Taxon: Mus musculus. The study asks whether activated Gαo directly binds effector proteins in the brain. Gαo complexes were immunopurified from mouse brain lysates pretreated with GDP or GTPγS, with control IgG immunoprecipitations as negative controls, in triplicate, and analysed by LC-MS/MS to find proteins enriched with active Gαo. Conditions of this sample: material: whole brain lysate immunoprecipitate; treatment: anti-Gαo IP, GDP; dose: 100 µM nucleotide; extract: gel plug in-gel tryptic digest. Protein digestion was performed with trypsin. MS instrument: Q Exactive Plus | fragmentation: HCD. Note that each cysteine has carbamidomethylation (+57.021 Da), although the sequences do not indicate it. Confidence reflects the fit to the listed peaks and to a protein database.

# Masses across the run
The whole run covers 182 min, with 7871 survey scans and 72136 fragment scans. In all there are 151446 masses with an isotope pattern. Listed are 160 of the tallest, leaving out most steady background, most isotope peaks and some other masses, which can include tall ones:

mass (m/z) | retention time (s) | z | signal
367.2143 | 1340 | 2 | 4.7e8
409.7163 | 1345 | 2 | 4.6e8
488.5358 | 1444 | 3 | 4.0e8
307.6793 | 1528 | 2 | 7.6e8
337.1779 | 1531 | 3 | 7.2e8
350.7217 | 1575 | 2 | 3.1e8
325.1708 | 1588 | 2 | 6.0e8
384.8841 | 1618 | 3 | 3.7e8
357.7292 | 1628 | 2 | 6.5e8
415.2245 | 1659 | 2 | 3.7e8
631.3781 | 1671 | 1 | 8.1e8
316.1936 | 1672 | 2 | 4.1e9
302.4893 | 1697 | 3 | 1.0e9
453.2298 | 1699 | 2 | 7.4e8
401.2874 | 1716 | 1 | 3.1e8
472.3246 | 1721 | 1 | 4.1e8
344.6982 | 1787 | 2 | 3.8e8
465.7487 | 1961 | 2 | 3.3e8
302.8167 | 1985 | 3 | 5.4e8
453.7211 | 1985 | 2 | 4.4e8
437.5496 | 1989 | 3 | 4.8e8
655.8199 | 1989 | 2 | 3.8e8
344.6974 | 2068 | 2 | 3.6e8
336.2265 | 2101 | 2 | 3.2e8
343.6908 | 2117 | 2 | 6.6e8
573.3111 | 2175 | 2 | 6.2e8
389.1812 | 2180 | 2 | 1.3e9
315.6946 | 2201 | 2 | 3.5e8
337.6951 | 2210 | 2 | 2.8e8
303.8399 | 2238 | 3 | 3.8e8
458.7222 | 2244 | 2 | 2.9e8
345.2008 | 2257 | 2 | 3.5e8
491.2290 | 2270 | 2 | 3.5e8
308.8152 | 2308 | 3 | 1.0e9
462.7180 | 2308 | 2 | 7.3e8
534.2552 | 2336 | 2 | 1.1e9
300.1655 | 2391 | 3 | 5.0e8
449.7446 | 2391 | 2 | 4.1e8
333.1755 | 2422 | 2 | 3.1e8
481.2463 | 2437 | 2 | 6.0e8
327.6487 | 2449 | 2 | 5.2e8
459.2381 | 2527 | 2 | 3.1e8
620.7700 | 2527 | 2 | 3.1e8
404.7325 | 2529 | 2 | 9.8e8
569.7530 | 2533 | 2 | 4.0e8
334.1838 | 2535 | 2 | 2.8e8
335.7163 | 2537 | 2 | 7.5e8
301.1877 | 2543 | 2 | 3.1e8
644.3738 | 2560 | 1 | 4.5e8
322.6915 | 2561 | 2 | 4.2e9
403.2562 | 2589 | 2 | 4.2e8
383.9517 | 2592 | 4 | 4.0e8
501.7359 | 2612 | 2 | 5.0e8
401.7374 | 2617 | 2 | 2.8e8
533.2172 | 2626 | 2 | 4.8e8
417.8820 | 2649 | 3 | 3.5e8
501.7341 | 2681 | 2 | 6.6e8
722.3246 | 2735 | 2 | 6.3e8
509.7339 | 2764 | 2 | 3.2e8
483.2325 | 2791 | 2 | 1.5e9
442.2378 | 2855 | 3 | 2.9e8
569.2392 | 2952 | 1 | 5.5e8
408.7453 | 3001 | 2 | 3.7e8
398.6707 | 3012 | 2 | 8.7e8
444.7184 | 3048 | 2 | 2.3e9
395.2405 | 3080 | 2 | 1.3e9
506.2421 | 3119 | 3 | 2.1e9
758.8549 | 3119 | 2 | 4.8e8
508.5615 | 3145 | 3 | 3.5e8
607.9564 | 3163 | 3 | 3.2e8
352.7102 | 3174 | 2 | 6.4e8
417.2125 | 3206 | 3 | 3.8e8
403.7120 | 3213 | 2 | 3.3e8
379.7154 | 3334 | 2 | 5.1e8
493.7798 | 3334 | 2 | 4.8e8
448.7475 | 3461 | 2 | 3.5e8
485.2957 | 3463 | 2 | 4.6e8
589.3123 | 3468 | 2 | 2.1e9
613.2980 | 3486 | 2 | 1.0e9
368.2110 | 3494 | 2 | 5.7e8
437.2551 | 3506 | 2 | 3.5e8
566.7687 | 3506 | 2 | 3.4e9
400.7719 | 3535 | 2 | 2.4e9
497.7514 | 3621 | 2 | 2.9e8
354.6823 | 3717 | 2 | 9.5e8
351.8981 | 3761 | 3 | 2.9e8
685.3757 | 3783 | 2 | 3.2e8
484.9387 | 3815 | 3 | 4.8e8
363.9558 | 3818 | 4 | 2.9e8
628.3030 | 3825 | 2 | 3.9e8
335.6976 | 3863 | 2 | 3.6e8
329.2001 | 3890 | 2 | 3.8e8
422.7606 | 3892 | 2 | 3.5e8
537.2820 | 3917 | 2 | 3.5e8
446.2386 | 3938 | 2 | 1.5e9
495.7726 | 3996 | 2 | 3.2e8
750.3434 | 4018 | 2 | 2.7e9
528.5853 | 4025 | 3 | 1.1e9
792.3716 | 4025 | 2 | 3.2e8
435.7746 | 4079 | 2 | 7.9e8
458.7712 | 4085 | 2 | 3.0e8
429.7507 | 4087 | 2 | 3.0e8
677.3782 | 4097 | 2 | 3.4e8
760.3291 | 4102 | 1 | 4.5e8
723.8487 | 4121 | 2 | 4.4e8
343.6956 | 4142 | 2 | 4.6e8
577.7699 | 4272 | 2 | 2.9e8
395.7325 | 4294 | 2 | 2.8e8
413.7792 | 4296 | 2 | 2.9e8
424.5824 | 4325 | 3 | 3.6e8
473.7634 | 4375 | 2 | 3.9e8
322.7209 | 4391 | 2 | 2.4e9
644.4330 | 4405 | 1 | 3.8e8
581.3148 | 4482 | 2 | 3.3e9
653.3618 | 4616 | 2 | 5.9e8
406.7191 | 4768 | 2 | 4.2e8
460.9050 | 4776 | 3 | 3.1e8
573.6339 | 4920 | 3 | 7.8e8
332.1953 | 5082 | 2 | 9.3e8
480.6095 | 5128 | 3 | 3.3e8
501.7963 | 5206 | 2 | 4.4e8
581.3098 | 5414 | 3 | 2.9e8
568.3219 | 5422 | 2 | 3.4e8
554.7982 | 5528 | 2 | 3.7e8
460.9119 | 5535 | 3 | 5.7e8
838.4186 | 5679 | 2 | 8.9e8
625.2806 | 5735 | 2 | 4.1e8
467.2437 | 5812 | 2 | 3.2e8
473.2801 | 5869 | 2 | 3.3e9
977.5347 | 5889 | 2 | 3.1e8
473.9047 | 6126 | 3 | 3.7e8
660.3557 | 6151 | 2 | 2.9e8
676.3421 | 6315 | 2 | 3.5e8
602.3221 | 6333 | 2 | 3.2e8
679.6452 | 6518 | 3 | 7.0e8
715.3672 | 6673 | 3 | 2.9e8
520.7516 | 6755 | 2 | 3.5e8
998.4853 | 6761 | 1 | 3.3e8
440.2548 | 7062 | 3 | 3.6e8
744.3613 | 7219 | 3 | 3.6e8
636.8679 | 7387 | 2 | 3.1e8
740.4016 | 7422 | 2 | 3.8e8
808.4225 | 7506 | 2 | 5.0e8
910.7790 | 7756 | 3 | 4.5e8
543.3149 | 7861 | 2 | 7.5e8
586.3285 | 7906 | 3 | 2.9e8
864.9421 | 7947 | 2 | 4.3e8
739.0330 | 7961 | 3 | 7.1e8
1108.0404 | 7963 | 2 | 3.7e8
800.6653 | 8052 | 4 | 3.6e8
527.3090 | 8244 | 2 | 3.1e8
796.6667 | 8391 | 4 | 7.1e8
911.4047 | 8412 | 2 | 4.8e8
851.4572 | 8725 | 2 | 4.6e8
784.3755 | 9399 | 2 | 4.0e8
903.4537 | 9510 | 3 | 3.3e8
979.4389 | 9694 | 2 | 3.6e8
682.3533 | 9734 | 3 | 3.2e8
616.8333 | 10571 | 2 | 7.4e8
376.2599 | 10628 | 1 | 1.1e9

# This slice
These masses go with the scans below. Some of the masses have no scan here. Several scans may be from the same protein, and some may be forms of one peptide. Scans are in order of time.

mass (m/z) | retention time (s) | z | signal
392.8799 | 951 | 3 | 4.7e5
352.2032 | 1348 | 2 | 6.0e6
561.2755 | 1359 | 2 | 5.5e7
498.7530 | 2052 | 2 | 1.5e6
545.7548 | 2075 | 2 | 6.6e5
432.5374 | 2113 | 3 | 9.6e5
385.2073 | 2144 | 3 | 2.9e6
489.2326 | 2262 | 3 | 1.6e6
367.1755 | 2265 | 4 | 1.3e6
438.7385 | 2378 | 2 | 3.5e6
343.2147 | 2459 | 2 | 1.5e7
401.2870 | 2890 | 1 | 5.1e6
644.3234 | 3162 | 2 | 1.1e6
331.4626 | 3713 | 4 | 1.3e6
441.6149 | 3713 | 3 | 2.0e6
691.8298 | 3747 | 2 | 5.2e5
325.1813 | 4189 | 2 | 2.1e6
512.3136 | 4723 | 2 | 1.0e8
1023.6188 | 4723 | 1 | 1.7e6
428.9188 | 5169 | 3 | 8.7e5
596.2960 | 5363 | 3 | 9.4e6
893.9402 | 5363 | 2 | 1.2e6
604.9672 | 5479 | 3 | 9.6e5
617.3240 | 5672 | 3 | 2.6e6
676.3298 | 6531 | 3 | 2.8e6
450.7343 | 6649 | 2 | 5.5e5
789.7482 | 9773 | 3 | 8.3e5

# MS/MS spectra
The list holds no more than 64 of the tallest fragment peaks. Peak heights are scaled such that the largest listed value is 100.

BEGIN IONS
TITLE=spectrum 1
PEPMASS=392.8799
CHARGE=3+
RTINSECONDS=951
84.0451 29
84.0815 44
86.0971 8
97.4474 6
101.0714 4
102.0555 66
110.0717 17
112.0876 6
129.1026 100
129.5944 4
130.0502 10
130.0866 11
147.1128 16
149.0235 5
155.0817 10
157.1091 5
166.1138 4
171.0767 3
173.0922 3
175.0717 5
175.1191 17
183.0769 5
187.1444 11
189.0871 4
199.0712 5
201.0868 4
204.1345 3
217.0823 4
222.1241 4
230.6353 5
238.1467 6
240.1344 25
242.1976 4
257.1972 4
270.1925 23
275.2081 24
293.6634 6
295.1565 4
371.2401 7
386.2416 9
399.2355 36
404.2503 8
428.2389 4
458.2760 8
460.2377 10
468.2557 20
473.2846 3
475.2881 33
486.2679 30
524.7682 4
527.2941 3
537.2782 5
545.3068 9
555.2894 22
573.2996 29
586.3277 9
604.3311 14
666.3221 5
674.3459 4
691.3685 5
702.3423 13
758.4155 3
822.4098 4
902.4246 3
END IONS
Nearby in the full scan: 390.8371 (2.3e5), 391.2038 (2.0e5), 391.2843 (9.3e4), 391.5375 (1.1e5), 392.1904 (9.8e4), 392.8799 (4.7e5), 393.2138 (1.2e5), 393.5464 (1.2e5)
Ranked matches:
#1 RLESSEAEKK - secure
Fragment ions:
mz,ion
147.11,y1
275.21,y2
404.25,y3
475.29,y4
238.15,y4^2
604.33,y5
691.37,y6
270.19,b2
399.24,b3
486.27,b4
573.30,b5
702.34,b6
902.42,b8
129.10,y1-H2O
130.09,y1-NH3
257.20,y2-H2O
129.59,y2-NH3^2
386.24,y3-H2O
293.66,y5-H2O^2
468.26,b4-H2O
555.29,b5-H2O
242.20,a2
371.24,a3
458.28,a4
545.31,a5
674.35,a6
173.09,int EA-CO
175.07,int SS
183.08,int EA-H2O
189.09,int ES-CO
199.07,int ES-H2O
201.09,int EA
217.08,int ES
84.05,imm. E-H2O
84.08,imm. K-NH3
86.10,imm. L/I
102.06,imm. E
112.09,imm. R-NH3

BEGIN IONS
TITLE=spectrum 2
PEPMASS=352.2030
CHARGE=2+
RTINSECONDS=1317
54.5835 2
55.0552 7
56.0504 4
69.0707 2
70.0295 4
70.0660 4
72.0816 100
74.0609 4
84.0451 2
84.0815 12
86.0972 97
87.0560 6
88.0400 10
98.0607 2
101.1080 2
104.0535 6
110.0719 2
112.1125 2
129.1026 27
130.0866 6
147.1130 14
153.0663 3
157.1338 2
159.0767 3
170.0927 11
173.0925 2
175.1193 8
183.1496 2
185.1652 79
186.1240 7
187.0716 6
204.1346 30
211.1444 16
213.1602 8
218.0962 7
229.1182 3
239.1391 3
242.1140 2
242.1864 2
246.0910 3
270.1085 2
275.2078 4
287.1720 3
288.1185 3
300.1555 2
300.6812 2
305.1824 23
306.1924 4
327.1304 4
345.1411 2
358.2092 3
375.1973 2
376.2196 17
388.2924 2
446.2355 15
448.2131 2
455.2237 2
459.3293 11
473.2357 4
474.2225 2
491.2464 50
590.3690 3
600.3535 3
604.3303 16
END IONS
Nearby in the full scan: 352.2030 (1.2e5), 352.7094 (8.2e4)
Ranked matches:
#1 VIDATGK - secure
Fragment ions:
mz,ion
147.11,y1
204.13,y2
305.18,y3
376.22,y4
491.25,y5
604.33,y6
213.16,b2
129.10,y1-H2O
130.09,y1-NH3
186.12,y2-H2O
287.17,y3-H2O
358.21,y4-H2O
473.24,y5-H2O
474.22,y5-NH3
185.17,a2
159.08,int TG
173.09,int AT
187.07,int DA
229.12,int ID
270.11,int DAT-H2O
288.12,int DAT
300.16,int IDA
345.14,int DATG
72.08,imm. V
74.06,imm. T
84.08,imm. K-NH3
86.10,imm. L/I
88.04,imm. D
101.11,imm. K

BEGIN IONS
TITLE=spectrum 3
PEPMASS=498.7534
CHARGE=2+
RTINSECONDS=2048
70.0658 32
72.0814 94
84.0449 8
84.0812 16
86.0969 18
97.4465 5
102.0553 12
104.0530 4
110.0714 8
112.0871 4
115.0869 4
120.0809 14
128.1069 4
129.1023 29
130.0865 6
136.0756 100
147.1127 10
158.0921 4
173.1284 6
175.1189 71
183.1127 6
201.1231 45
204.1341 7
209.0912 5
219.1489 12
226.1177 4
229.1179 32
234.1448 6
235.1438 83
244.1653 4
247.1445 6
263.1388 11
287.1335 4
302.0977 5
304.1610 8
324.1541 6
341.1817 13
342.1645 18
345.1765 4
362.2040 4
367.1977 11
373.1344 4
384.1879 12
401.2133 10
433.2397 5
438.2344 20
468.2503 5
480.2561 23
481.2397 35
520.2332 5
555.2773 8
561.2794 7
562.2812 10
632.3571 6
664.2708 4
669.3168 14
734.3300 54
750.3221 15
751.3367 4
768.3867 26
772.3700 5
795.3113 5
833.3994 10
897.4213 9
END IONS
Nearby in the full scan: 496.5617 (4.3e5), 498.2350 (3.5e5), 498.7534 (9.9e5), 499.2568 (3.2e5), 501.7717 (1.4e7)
Ranked matches:
#1 VEVNSTYGK - secure
Fragment ions:
mz,ion
147.11,y1
204.13,y2
367.20,y3
555.28,y5
669.32,y6
768.39,y7
229.12,b2
129.10,y1-H2O
130.09,y1-NH3
201.12,a2
72.08,imm. V
84.04,imm. E-H2O
84.08,imm. K-NH3
102.06,imm. E
136.08,imm. Y

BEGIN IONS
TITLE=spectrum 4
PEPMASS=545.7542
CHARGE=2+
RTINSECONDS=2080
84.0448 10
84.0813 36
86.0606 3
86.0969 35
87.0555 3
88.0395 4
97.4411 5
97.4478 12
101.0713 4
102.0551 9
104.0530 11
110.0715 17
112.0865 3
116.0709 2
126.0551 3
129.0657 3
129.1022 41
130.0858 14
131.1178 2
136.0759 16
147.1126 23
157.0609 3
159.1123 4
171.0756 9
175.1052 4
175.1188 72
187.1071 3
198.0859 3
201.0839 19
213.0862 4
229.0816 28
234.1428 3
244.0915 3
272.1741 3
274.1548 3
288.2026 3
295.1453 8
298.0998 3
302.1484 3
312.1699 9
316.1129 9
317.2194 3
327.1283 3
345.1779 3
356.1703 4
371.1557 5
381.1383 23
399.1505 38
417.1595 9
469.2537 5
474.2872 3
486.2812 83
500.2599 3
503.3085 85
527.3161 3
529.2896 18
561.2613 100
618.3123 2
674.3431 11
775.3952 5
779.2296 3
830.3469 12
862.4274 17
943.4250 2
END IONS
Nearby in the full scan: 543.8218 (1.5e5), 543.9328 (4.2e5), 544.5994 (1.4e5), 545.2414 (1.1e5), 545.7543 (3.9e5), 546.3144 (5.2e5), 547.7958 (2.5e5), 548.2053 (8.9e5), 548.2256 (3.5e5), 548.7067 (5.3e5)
Ranked matches:
#1 (+26.02)-SDSTIPSSDR - probable
Fragment ions:
mz,ion
175.12,y1
561.26,y5
674.34,y6
775.40,y7
862.43,y8
229.08,b2
316.11,b3
417.16,b4
298.10,b3-H2O
399.15,b4-H2O
86.06,a1
201.08,a2
86.10,imm. L/I
88.04,imm. D
112.09,imm. R-NH3

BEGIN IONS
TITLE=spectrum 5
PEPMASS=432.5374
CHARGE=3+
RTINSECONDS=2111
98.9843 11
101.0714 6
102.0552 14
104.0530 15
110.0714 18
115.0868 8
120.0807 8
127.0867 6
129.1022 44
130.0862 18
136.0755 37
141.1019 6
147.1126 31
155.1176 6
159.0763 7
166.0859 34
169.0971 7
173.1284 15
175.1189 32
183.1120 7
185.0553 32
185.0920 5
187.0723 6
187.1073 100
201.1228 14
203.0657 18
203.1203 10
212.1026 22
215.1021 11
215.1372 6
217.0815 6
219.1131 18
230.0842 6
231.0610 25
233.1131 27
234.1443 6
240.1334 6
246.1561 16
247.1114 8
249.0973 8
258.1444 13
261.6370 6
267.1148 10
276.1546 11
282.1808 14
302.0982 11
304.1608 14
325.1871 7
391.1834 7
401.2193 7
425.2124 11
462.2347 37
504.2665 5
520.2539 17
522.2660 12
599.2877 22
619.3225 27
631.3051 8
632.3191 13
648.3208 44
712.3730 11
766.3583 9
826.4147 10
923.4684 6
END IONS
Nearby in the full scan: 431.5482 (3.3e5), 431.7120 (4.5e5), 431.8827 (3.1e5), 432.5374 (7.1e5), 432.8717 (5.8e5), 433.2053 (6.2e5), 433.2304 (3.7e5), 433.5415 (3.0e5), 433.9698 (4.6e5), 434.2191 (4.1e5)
Ranked matches:
#1 DDAAPNLHSEAR - secure
Fragment ions:
mz,ion
175.12,y1
246.16,y2
462.23,y4
599.29,y5
712.37,y6
826.41,y7
923.47,y8
231.06,b2
302.10,b3
203.07,a2
240.13,int AAP
325.19,int PNL
102.06,imm. E
110.07,imm. H

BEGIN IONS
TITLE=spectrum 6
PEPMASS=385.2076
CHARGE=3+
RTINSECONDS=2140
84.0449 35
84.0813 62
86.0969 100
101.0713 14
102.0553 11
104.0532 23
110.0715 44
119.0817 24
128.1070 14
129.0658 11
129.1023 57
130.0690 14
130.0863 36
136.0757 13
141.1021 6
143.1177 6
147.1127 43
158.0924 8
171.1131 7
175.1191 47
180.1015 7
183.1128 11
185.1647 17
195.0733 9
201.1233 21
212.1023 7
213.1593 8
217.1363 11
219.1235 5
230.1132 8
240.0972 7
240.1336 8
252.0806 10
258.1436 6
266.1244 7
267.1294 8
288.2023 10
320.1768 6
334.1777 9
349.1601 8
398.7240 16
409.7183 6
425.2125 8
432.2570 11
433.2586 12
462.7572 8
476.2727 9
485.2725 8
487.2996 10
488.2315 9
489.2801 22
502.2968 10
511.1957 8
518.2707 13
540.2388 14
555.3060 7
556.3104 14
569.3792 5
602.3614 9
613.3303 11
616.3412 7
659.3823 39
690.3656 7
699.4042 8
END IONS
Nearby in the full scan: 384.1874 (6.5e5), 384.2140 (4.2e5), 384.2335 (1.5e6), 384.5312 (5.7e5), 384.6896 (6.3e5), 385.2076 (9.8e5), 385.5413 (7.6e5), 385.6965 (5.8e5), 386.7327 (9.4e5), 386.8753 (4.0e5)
Ranked matches:
#1 TQAGHGINSLR - secure
Fragment ions:
mz,ion
175.12,y1
288.20,y2
489.28,y4
602.36,y5
659.38,y6
398.72,y7^2
462.76,y9^2
230.11,b2
158.09,y1-NH3
518.27,y10-NH3^2
212.10,b2-H2O
266.12,int AGH
84.04,imm. Q-NH3
86.10,imm. L/I
101.07,imm. Q
110.07,imm. H

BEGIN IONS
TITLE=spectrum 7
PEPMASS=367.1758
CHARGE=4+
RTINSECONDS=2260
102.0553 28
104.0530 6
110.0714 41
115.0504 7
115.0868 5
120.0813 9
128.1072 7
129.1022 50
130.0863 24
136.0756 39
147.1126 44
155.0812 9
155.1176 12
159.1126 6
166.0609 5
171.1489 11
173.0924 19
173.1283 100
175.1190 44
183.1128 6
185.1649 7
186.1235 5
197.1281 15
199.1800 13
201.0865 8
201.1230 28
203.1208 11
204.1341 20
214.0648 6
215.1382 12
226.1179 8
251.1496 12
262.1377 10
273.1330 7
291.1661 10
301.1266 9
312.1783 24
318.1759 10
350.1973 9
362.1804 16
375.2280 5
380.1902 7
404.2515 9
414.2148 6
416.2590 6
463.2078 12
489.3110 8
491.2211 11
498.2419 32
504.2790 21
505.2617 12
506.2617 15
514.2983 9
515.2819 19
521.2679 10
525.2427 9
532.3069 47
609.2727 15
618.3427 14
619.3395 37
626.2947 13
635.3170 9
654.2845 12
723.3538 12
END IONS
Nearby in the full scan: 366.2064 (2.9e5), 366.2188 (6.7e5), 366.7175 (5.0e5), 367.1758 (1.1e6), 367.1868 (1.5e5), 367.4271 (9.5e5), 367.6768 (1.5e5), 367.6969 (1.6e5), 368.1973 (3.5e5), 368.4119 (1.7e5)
Ranked matches:
#1 AEELHYPQGEHR - secure
Fragment ions:
mz,ion
175.12,y1
312.18,y2
498.24,y4
626.29,y5
723.35,y6
362.18,y6^2
201.09,b2
609.27,y5-NH3
173.09,a2
380.19,int ELH
414.21,int LHY
102.06,imm. E
110.07,imm. H
136.08,imm. Y

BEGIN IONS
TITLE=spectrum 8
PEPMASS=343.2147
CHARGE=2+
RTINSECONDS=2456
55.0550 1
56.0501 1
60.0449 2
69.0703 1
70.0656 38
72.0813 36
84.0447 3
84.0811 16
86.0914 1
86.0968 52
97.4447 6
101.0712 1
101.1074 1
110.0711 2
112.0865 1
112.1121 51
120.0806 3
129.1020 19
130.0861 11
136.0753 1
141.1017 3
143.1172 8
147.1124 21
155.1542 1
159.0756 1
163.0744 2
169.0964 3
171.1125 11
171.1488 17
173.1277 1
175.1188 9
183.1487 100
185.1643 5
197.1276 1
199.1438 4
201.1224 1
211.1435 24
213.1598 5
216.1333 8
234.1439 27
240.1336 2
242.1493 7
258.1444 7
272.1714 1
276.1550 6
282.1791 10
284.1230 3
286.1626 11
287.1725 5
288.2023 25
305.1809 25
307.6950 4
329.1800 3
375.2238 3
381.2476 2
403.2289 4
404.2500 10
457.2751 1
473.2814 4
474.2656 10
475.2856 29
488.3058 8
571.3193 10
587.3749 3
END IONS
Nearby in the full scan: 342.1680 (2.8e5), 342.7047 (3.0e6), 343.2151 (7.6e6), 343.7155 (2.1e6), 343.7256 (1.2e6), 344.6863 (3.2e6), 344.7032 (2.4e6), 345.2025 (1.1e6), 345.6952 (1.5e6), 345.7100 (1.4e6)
Ranked matches:
#1 LPAVASK - probable
Fragment ions:
mz,ion
147.11,y1
234.14,y2
305.18,y3
404.25,y4
475.29,y5
211.14,b2
282.18,b3
381.25,b4
129.10,y1-H2O
130.09,y1-NH3
216.13,y2-H2O
287.17,y3-H2O
457.28,y5-H2O
183.15,a2
141.10,int PA-CO
143.12,int AV-CO
159.08,int AS
169.10,int PA
171.11,int AV
240.13,int VAS-H2O
242.15,int AVA
258.14,int VAS
329.18,int AVAS
60.04,imm. S
70.07,imm. P
72.08,imm. V
84.08,imm. K-NH3
86.10,imm. L/I
101.11,imm. K

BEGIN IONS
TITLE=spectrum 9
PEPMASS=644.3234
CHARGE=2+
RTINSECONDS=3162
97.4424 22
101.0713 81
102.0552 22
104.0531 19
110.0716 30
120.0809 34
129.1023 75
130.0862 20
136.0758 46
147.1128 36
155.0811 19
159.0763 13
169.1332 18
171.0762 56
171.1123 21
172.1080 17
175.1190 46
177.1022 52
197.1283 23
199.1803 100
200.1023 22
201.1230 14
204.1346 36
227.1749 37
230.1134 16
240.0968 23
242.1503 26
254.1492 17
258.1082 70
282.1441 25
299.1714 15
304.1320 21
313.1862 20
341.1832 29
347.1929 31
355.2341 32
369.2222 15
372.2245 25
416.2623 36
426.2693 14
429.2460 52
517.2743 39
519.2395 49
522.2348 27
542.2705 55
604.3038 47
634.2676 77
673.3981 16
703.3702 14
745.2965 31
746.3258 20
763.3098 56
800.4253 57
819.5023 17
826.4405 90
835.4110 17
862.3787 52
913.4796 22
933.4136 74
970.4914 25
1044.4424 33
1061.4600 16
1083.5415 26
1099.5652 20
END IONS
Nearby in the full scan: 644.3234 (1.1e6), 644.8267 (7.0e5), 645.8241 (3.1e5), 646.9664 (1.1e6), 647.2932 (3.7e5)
Ranked matches:
#1 LLQAVEN(+0.98)GDAEK - secure
Fragment ions:
mz,ion
147.11,y1
347.19,y3
519.24,y5
634.27,y6
763.31,y7
862.38,y8
933.41,y9
227.17,b2
355.23,b3
426.27,b4
129.10,y1-H2O
130.09,y1-NH3
745.30,y7-H2O
1044.44,y10-NH3
522.23,y10-H2O^2
199.18,a2
299.17,int QAV
313.19,int LQA
101.07,imm. Q
102.06,imm. E

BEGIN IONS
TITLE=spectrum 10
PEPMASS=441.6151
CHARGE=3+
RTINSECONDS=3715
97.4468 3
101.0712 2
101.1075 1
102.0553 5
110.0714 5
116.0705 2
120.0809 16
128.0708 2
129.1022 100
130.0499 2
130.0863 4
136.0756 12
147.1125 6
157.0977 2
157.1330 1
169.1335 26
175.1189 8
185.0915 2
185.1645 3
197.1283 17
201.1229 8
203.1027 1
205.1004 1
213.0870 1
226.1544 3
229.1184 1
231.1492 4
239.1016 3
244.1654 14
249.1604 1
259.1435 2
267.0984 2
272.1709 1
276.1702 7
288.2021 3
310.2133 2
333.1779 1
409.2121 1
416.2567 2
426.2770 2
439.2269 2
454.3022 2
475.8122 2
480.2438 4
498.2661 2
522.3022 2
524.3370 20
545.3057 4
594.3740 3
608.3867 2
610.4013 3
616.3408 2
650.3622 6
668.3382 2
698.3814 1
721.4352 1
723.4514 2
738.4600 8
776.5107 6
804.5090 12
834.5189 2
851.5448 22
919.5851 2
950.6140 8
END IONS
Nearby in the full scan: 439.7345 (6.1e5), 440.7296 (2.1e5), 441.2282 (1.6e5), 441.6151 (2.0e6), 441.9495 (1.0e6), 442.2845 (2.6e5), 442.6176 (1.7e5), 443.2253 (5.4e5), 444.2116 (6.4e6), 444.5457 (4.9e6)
Ranked matches:
#1 FKPVIQRPLPK - secure
Fragment ions:
mz,ion
147.11,y1
244.17,y2
454.30,y4
610.40,y5
738.46,y6
851.54,y7
426.28,y7^2
950.61,y8
475.81,y8^2
524.34,y9^2
276.17,b2
129.10,y1-H2O
130.09,y1-NH3
226.15,y2-H2O
721.44,y6-NH3
834.52,y7-NH3
259.14,b2-NH3
310.21,int PVI
594.37,int PVIQR
101.07,imm. Q
101.11,imm. K
120.08,imm. F

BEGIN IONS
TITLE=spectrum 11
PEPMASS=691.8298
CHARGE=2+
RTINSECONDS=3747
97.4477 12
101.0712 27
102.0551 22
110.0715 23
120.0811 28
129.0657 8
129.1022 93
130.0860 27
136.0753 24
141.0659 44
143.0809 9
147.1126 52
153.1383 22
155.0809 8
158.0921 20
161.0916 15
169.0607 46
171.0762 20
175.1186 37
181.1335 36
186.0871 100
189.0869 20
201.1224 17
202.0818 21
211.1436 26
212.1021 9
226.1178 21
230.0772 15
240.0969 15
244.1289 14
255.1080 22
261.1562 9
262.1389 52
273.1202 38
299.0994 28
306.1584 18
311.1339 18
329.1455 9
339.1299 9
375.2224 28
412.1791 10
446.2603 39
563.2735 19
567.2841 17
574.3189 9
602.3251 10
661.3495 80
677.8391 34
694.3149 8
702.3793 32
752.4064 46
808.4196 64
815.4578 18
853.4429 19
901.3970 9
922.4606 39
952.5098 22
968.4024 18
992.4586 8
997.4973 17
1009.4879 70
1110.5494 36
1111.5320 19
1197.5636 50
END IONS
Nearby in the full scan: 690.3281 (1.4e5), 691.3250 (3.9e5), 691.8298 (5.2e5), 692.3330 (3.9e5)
Ranked matches:
#1 ANSTSNFSQALDK - secure
Fragment ions:
mz,ion
147.11,y1
262.14,y2
375.22,y3
446.26,y4
574.32,y5
661.35,y6
808.42,y7
922.46,y8
1009.49,y9
1110.55,y10
1197.56,y11
186.09,b2
273.12,b3
129.10,y1-H2O
130.09,y1-NH3
244.13,y2-H2O
992.46,y9-NH3
169.06,b2-NH3
255.11,b3-H2O
158.09,a2
161.09,int ST-CO
171.08,int ST-H2O
189.09,int ST
202.08,int NS
101.07,imm. Q
120.08,imm. F

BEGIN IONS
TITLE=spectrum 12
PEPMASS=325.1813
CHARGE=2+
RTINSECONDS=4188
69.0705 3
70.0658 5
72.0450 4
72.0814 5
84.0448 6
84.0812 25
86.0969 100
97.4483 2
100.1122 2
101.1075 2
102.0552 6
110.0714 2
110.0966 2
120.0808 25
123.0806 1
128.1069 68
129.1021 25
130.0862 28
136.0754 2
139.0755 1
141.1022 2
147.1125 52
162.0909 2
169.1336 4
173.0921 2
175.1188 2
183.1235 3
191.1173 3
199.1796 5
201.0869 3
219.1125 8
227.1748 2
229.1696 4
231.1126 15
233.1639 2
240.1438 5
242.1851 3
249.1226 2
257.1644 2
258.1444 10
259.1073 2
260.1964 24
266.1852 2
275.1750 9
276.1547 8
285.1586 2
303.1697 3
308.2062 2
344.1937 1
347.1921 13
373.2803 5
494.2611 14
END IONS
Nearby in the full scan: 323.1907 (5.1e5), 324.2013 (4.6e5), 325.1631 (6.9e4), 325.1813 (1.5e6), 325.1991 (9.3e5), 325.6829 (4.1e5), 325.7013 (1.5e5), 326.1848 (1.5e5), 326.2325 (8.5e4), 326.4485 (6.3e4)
Ranked matches: no confident match

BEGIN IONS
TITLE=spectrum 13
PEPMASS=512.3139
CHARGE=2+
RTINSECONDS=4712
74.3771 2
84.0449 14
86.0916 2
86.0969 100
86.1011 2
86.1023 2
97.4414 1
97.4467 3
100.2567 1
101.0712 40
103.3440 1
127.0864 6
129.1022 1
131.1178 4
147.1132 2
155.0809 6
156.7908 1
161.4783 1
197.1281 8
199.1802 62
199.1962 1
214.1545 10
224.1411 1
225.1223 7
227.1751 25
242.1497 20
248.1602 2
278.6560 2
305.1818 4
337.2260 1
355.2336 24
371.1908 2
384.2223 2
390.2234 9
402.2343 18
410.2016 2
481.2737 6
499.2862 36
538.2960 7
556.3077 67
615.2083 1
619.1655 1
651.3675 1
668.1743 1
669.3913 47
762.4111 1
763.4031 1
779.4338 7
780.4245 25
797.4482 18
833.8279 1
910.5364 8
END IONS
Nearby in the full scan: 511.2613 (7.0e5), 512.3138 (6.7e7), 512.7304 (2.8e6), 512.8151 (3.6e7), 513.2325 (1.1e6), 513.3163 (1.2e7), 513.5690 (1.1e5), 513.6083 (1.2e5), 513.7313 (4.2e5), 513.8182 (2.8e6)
Ranked matches:
#1 ILQLGPPGTK - secure
Fragment ions:
mz,ion
147.11,y1
248.16,y2
305.18,y3
402.23,y4
499.29,y5
556.31,y6
278.66,y6^2
669.39,y7
797.45,y8
910.54,y9
227.18,b2
355.23,b3
129.10,y1-H2O
384.22,y4-H2O
481.27,y5-H2O
538.30,y6-H2O
779.43,y8-H2O
780.42,y8-NH3
390.22,y8-H2O^2
337.23,b3-H2O
199.18,a2
127.09,int GP-CO
155.08,int GP
214.15,int LQ-CO
242.15,int LQ
84.04,imm. Q-NH3
86.10,imm. L/I
101.07,imm. Q

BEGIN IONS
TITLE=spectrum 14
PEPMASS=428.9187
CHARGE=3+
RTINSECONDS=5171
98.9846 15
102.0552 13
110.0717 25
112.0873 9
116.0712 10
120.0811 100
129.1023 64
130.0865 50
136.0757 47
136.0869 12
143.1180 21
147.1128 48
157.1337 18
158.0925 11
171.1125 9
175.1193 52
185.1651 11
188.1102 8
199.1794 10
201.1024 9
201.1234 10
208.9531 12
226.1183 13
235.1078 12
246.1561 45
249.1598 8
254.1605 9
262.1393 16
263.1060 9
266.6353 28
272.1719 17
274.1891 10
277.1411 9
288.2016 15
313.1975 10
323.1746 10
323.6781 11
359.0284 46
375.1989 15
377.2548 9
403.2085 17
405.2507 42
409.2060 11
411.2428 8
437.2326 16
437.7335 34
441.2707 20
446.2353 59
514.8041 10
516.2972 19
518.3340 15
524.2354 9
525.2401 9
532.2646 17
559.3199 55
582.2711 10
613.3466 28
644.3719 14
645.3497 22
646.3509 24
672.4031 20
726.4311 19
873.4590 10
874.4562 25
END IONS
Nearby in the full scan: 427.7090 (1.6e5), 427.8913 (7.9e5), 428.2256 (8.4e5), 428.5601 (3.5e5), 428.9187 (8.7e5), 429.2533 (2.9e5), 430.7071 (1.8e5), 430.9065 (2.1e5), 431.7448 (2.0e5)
Ranked matches:
#1 AHPPPLLLAEAR - secure
Fragment ions:
mz,ion
175.12,y1
246.16,y2
375.20,y3
446.24,y4
559.32,y5
672.40,y6
403.21,b4
613.35,b6
726.43,b7
158.09,y1-NH3
405.25,int PPPL
518.33,int PPPLL
102.06,imm. E
110.07,imm. H
112.09,imm. R-NH3

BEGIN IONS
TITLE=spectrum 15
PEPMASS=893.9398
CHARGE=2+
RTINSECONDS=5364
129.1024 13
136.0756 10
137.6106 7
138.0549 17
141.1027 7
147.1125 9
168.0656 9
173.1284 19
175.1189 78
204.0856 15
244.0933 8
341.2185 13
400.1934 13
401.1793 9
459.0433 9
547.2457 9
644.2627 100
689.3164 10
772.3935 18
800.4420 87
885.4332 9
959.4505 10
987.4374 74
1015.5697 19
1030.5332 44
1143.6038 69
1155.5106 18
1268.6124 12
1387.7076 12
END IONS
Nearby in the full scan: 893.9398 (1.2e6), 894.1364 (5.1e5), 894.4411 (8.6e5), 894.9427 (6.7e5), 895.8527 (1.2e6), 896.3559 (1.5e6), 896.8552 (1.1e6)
Ranked matches:
#1 AGDREDITEPAICALR - secure
Fragment ions:
mz,ion
175.12,y1
800.44,y7
1030.53,y9
1143.60,y10
772.39,y13^2
244.09,b3
400.19,b4
644.26,b6
987.44,b9
1268.61,b12
885.43,parent-NH3^2
401.18,int DRE

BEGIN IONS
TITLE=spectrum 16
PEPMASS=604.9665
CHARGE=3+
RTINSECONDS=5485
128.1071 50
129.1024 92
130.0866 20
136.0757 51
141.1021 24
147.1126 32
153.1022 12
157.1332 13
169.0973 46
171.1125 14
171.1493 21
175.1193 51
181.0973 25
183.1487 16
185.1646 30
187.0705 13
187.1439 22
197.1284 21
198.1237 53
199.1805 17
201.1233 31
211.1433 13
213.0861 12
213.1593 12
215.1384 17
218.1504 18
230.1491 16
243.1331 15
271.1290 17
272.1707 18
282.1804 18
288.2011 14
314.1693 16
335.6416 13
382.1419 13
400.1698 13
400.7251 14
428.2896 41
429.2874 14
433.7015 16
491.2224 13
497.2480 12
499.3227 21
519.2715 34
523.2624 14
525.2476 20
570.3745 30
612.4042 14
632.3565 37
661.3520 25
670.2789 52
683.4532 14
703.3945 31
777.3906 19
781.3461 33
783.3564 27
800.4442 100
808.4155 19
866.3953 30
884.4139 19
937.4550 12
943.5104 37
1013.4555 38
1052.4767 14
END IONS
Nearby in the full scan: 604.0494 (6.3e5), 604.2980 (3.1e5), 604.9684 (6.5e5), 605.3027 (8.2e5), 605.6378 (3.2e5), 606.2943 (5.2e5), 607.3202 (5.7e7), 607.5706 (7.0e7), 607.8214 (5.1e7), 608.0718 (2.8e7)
Relative to scan 15, this peptide measures about 26.01 Da heavier. Shared peaks include scan 15's y1 and y7. Moved by the same mass: scan 15's b6 to 670.28, b9 to 1013.46.
Ranked matches:
#1 (+26.02)-AGDREDITEPAICALR - favoured
Fragment ions:
mz,ion
175.12,y1
288.20,y2
519.27,y4
632.36,y5
703.39,y6
800.44,y7
400.73,y7^2
670.28,b6
335.64,b6^2
783.36,b7
884.41,b8
1013.46,b9
866.40,b8-H2O
433.70,b8-H2O^2
282.18,int PAI

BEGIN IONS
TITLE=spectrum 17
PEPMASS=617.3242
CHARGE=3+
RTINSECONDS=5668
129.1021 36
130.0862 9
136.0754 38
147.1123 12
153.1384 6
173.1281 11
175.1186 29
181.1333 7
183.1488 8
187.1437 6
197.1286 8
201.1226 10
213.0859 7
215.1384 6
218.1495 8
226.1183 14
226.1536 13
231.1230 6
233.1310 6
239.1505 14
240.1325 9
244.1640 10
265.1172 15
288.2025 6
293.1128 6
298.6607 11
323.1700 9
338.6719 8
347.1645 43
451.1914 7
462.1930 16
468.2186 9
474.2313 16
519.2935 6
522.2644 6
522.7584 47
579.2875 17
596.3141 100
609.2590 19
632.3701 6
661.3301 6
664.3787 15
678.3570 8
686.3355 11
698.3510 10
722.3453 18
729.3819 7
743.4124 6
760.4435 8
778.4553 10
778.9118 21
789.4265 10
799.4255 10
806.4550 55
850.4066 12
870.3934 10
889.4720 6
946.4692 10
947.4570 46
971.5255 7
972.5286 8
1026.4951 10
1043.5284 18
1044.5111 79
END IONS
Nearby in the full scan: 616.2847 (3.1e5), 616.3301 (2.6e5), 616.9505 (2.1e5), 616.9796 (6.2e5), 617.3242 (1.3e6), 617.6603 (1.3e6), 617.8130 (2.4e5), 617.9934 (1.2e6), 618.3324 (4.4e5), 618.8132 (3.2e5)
Ranked matches:
#1 KPAQGNPLPPQIFN(+0.98)GDR - secure
Fragment ions:
mz,ion
175.12,y1
347.16,y3
462.19,y4
609.26,y5
722.35,y6
850.41,y7
947.46,y8
474.23,y8^2
1044.51,y9
522.76,y9^2
226.15,b2
596.31,b6
298.66,b6^2
806.46,b8
1026.50,y9-H2O
579.29,b6-NH3
338.67,b7-NH3^2
789.43,b8-NH3
778.46,a8
226.12,int PQ
323.17,int PPQ
468.22,int PAQGN
698.35,int PPQIFN(+0.98)

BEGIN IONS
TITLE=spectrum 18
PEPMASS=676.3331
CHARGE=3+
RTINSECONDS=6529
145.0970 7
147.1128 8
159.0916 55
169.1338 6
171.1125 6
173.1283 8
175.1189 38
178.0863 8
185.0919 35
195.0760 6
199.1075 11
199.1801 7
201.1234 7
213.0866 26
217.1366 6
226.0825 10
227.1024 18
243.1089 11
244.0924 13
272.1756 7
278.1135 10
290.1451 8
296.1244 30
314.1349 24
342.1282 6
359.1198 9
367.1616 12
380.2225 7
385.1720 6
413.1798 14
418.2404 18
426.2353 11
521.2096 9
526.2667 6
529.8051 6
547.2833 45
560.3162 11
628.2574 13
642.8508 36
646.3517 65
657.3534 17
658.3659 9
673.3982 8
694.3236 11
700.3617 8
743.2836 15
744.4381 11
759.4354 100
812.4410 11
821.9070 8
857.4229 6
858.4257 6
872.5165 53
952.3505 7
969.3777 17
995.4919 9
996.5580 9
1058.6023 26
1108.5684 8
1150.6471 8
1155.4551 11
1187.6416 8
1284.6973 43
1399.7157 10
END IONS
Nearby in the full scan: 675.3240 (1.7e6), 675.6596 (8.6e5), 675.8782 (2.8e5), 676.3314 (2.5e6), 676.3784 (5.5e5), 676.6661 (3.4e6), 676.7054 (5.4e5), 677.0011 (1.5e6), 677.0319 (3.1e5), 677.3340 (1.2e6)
Ranked matches:
#1 DPTANEDPEWILVEKDR - probable
Fragment ions:
mz,ion
175.12,y1
290.15,y2
418.24,y3
547.28,y4
646.35,y5
759.44,y6
380.22,y6^2
872.52,y7
1058.60,y8
529.81,y8^2
1187.64,y9
1284.70,y10
642.85,y10^2
1399.72,y11
700.36,y11^2
821.91,y13^2
857.42,y14^2
213.09,b2
314.13,b3
385.17,b4
628.26,b6
743.28,b7
969.38,b9
1155.46,b10
195.08,b2-H2O
296.12,b3-H2O
367.16,b4-H2O
952.35,b9-NH3
185.09,a2
171.11,int PT-CO
199.11,int PT
226.08,int NE-H2O
227.10,int PE
244.09,int NE
342.13,int EDP
359.12,int NED
413.18,int PEW
526.27,int PEWI
159.09,imm. W

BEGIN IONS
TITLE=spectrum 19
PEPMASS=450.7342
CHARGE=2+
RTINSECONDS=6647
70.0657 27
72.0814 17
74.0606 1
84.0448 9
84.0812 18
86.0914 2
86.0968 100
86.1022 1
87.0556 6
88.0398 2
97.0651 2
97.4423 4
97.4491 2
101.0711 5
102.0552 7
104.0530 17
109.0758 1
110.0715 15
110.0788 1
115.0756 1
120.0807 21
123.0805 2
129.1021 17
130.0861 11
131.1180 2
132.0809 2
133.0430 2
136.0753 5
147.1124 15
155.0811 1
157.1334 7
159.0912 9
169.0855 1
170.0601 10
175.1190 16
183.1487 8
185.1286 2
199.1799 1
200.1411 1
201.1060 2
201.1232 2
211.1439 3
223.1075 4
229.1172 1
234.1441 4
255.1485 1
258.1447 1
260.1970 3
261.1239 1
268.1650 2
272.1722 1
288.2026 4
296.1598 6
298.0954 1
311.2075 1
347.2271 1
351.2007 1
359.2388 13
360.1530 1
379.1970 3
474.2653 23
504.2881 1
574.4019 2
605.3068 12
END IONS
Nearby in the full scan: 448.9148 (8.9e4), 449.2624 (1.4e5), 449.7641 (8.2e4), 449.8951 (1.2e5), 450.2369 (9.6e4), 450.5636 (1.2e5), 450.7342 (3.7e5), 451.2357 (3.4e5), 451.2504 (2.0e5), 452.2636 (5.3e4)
Ranked matches:
#1 (-17.03)-QALMDAIR - favoured
Fragment ions:
mz,ion
175.12,y1
288.20,y2
359.24,y3
474.27,y4
605.31,y5
296.16,b3
84.04,a1
155.08,a2
268.17,a3
157.13,int AL-CO
185.13,int AL
86.10,imm. L/I
88.04,imm. D
101.07,imm. Q
104.05,imm. M

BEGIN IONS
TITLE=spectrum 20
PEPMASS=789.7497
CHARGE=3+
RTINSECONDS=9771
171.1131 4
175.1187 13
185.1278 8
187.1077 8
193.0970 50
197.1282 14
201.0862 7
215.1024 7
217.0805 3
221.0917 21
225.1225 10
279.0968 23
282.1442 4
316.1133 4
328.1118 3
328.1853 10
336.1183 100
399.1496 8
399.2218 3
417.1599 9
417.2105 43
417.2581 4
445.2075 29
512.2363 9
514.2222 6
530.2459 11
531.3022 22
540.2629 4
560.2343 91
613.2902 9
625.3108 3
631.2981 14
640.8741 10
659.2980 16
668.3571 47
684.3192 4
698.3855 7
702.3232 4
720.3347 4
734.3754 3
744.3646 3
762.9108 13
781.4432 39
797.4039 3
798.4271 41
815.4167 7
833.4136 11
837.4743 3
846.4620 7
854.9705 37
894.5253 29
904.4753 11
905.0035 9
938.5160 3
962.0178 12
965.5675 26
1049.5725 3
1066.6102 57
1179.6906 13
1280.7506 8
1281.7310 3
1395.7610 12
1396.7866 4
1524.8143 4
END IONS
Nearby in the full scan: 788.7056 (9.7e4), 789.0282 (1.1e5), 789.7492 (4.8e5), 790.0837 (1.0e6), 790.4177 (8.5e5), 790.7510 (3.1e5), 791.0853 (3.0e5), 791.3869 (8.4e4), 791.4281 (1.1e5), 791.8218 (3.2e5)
Ranked matches:
#1 (-17.03)-QIGYDVLAEDTITALLHNNRK - secure
Fragment ions:
mz,ion
417.26,y3
531.30,y4
668.36,y5
781.44,y6
894.53,y7
965.57,y8
1066.61,y9
1179.69,y10
1280.75,y11
640.87,y11^2
1395.76,y12
698.39,y12^2
1524.81,y13
762.91,y13^2
798.43,y14^2
854.97,y15^2
962.02,y17^2
225.12,b2
282.14,b3
445.21,b4
560.23,b5
659.30,b6
1049.57,y9-NH3
846.46,y15-NH3^2
197.13,a2
417.21,a4
171.11,int IG
185.13,int LA
187.11,int DV-CO
193.10,int GY-CO
201.09,int AE
215.10,int DV
217.08,int DT
221.09,int GY
279.10,int YD
316.11,int AED
328.19,int DVL
336.12,int GYD
399.22,int DVLA
417.16,int AEDT

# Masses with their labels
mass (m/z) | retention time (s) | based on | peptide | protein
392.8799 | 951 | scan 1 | RLESSEAEKK | Rai14
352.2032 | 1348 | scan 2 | VIDATGK | Dpysl5
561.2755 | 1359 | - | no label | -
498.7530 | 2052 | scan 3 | VEVNSTYGK | Cobl
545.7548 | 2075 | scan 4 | (+26.02)-SDSTIPSSDR | Ank2
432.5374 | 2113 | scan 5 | DDAAPNLHSEAR | Cobl
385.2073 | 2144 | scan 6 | TQAGHGINSLR | Cobl
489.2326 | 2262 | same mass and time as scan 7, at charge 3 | AEELHYPQGEHR | Rcn2
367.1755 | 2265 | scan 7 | AEELHYPQGEHR | Rcn2
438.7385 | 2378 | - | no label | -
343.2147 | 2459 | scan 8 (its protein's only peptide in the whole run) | LPAVASK | Pfas (rests on one peptide)
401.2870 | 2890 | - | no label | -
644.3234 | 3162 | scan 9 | LLQAVEN(+0.98)GDAEK | Rai14
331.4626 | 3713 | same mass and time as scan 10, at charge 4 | FKPVIQRPLPK | Cobl
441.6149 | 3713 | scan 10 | FKPVIQRPLPK | Cobl
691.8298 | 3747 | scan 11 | ANSTSNFSQALDK | Cobl
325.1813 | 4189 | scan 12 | no label | -
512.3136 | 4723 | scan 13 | ILQLGPPGTK | Ank2
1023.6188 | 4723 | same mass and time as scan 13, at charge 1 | ILQLGPPGTK | Ank2
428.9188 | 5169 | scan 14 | AHPPPLLLAEAR | Cobl
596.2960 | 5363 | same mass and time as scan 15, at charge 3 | AGDREDITEPAICALR | Ctnnb1
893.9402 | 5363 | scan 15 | AGDREDITEPAICALR | Ctnnb1
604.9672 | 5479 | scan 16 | (+26.02)-AGDREDITEPAICALR (uncertain) | Ctnnb1, if the peptide is right
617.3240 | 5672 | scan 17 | KPAQGNPLPPQIFN(+0.98)GDR | Sh3bgrl2
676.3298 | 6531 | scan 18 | DPTANEDPEWILVEKDR | Rcn2
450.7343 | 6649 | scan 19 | (-17.03)-QALMDAIR (uncertain) | Cobl, if the peptide is right
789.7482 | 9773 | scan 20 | (-17.03)-QIGYDVLAEDTITALLHNNRK | Itpr1

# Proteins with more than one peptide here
- Scans 1 and 9: 2 peptides of Ankycorbin (Rai14, Q9EP71). These scans cover residues 23-34 and 445-454 of its 979 residues.
- Scans 3, 5, 6, 10, 11 and 14: 6 peptides of Protein cordon-bleu (Cobl, Q5NBX1). These scans cover residues 735-745, 988-999, 1028-1036, 1082-1106 and 1171-1181 of its 1337 residues. Scan 19 may belong here too.
- Scans 4 and 13: 2 peptides of Isoform 2 of Ankyrin-2 (Ank2, Q8C8R3-2). These scans cover residues 892-901 and 1058-1067 of its 3926 residues.
- Scans 7 and 18: 2 peptides of Reticulocalbin-2 (Rcn2, Q8BP92). These scans cover residues 28-39 and 221-237 of its 320 residues.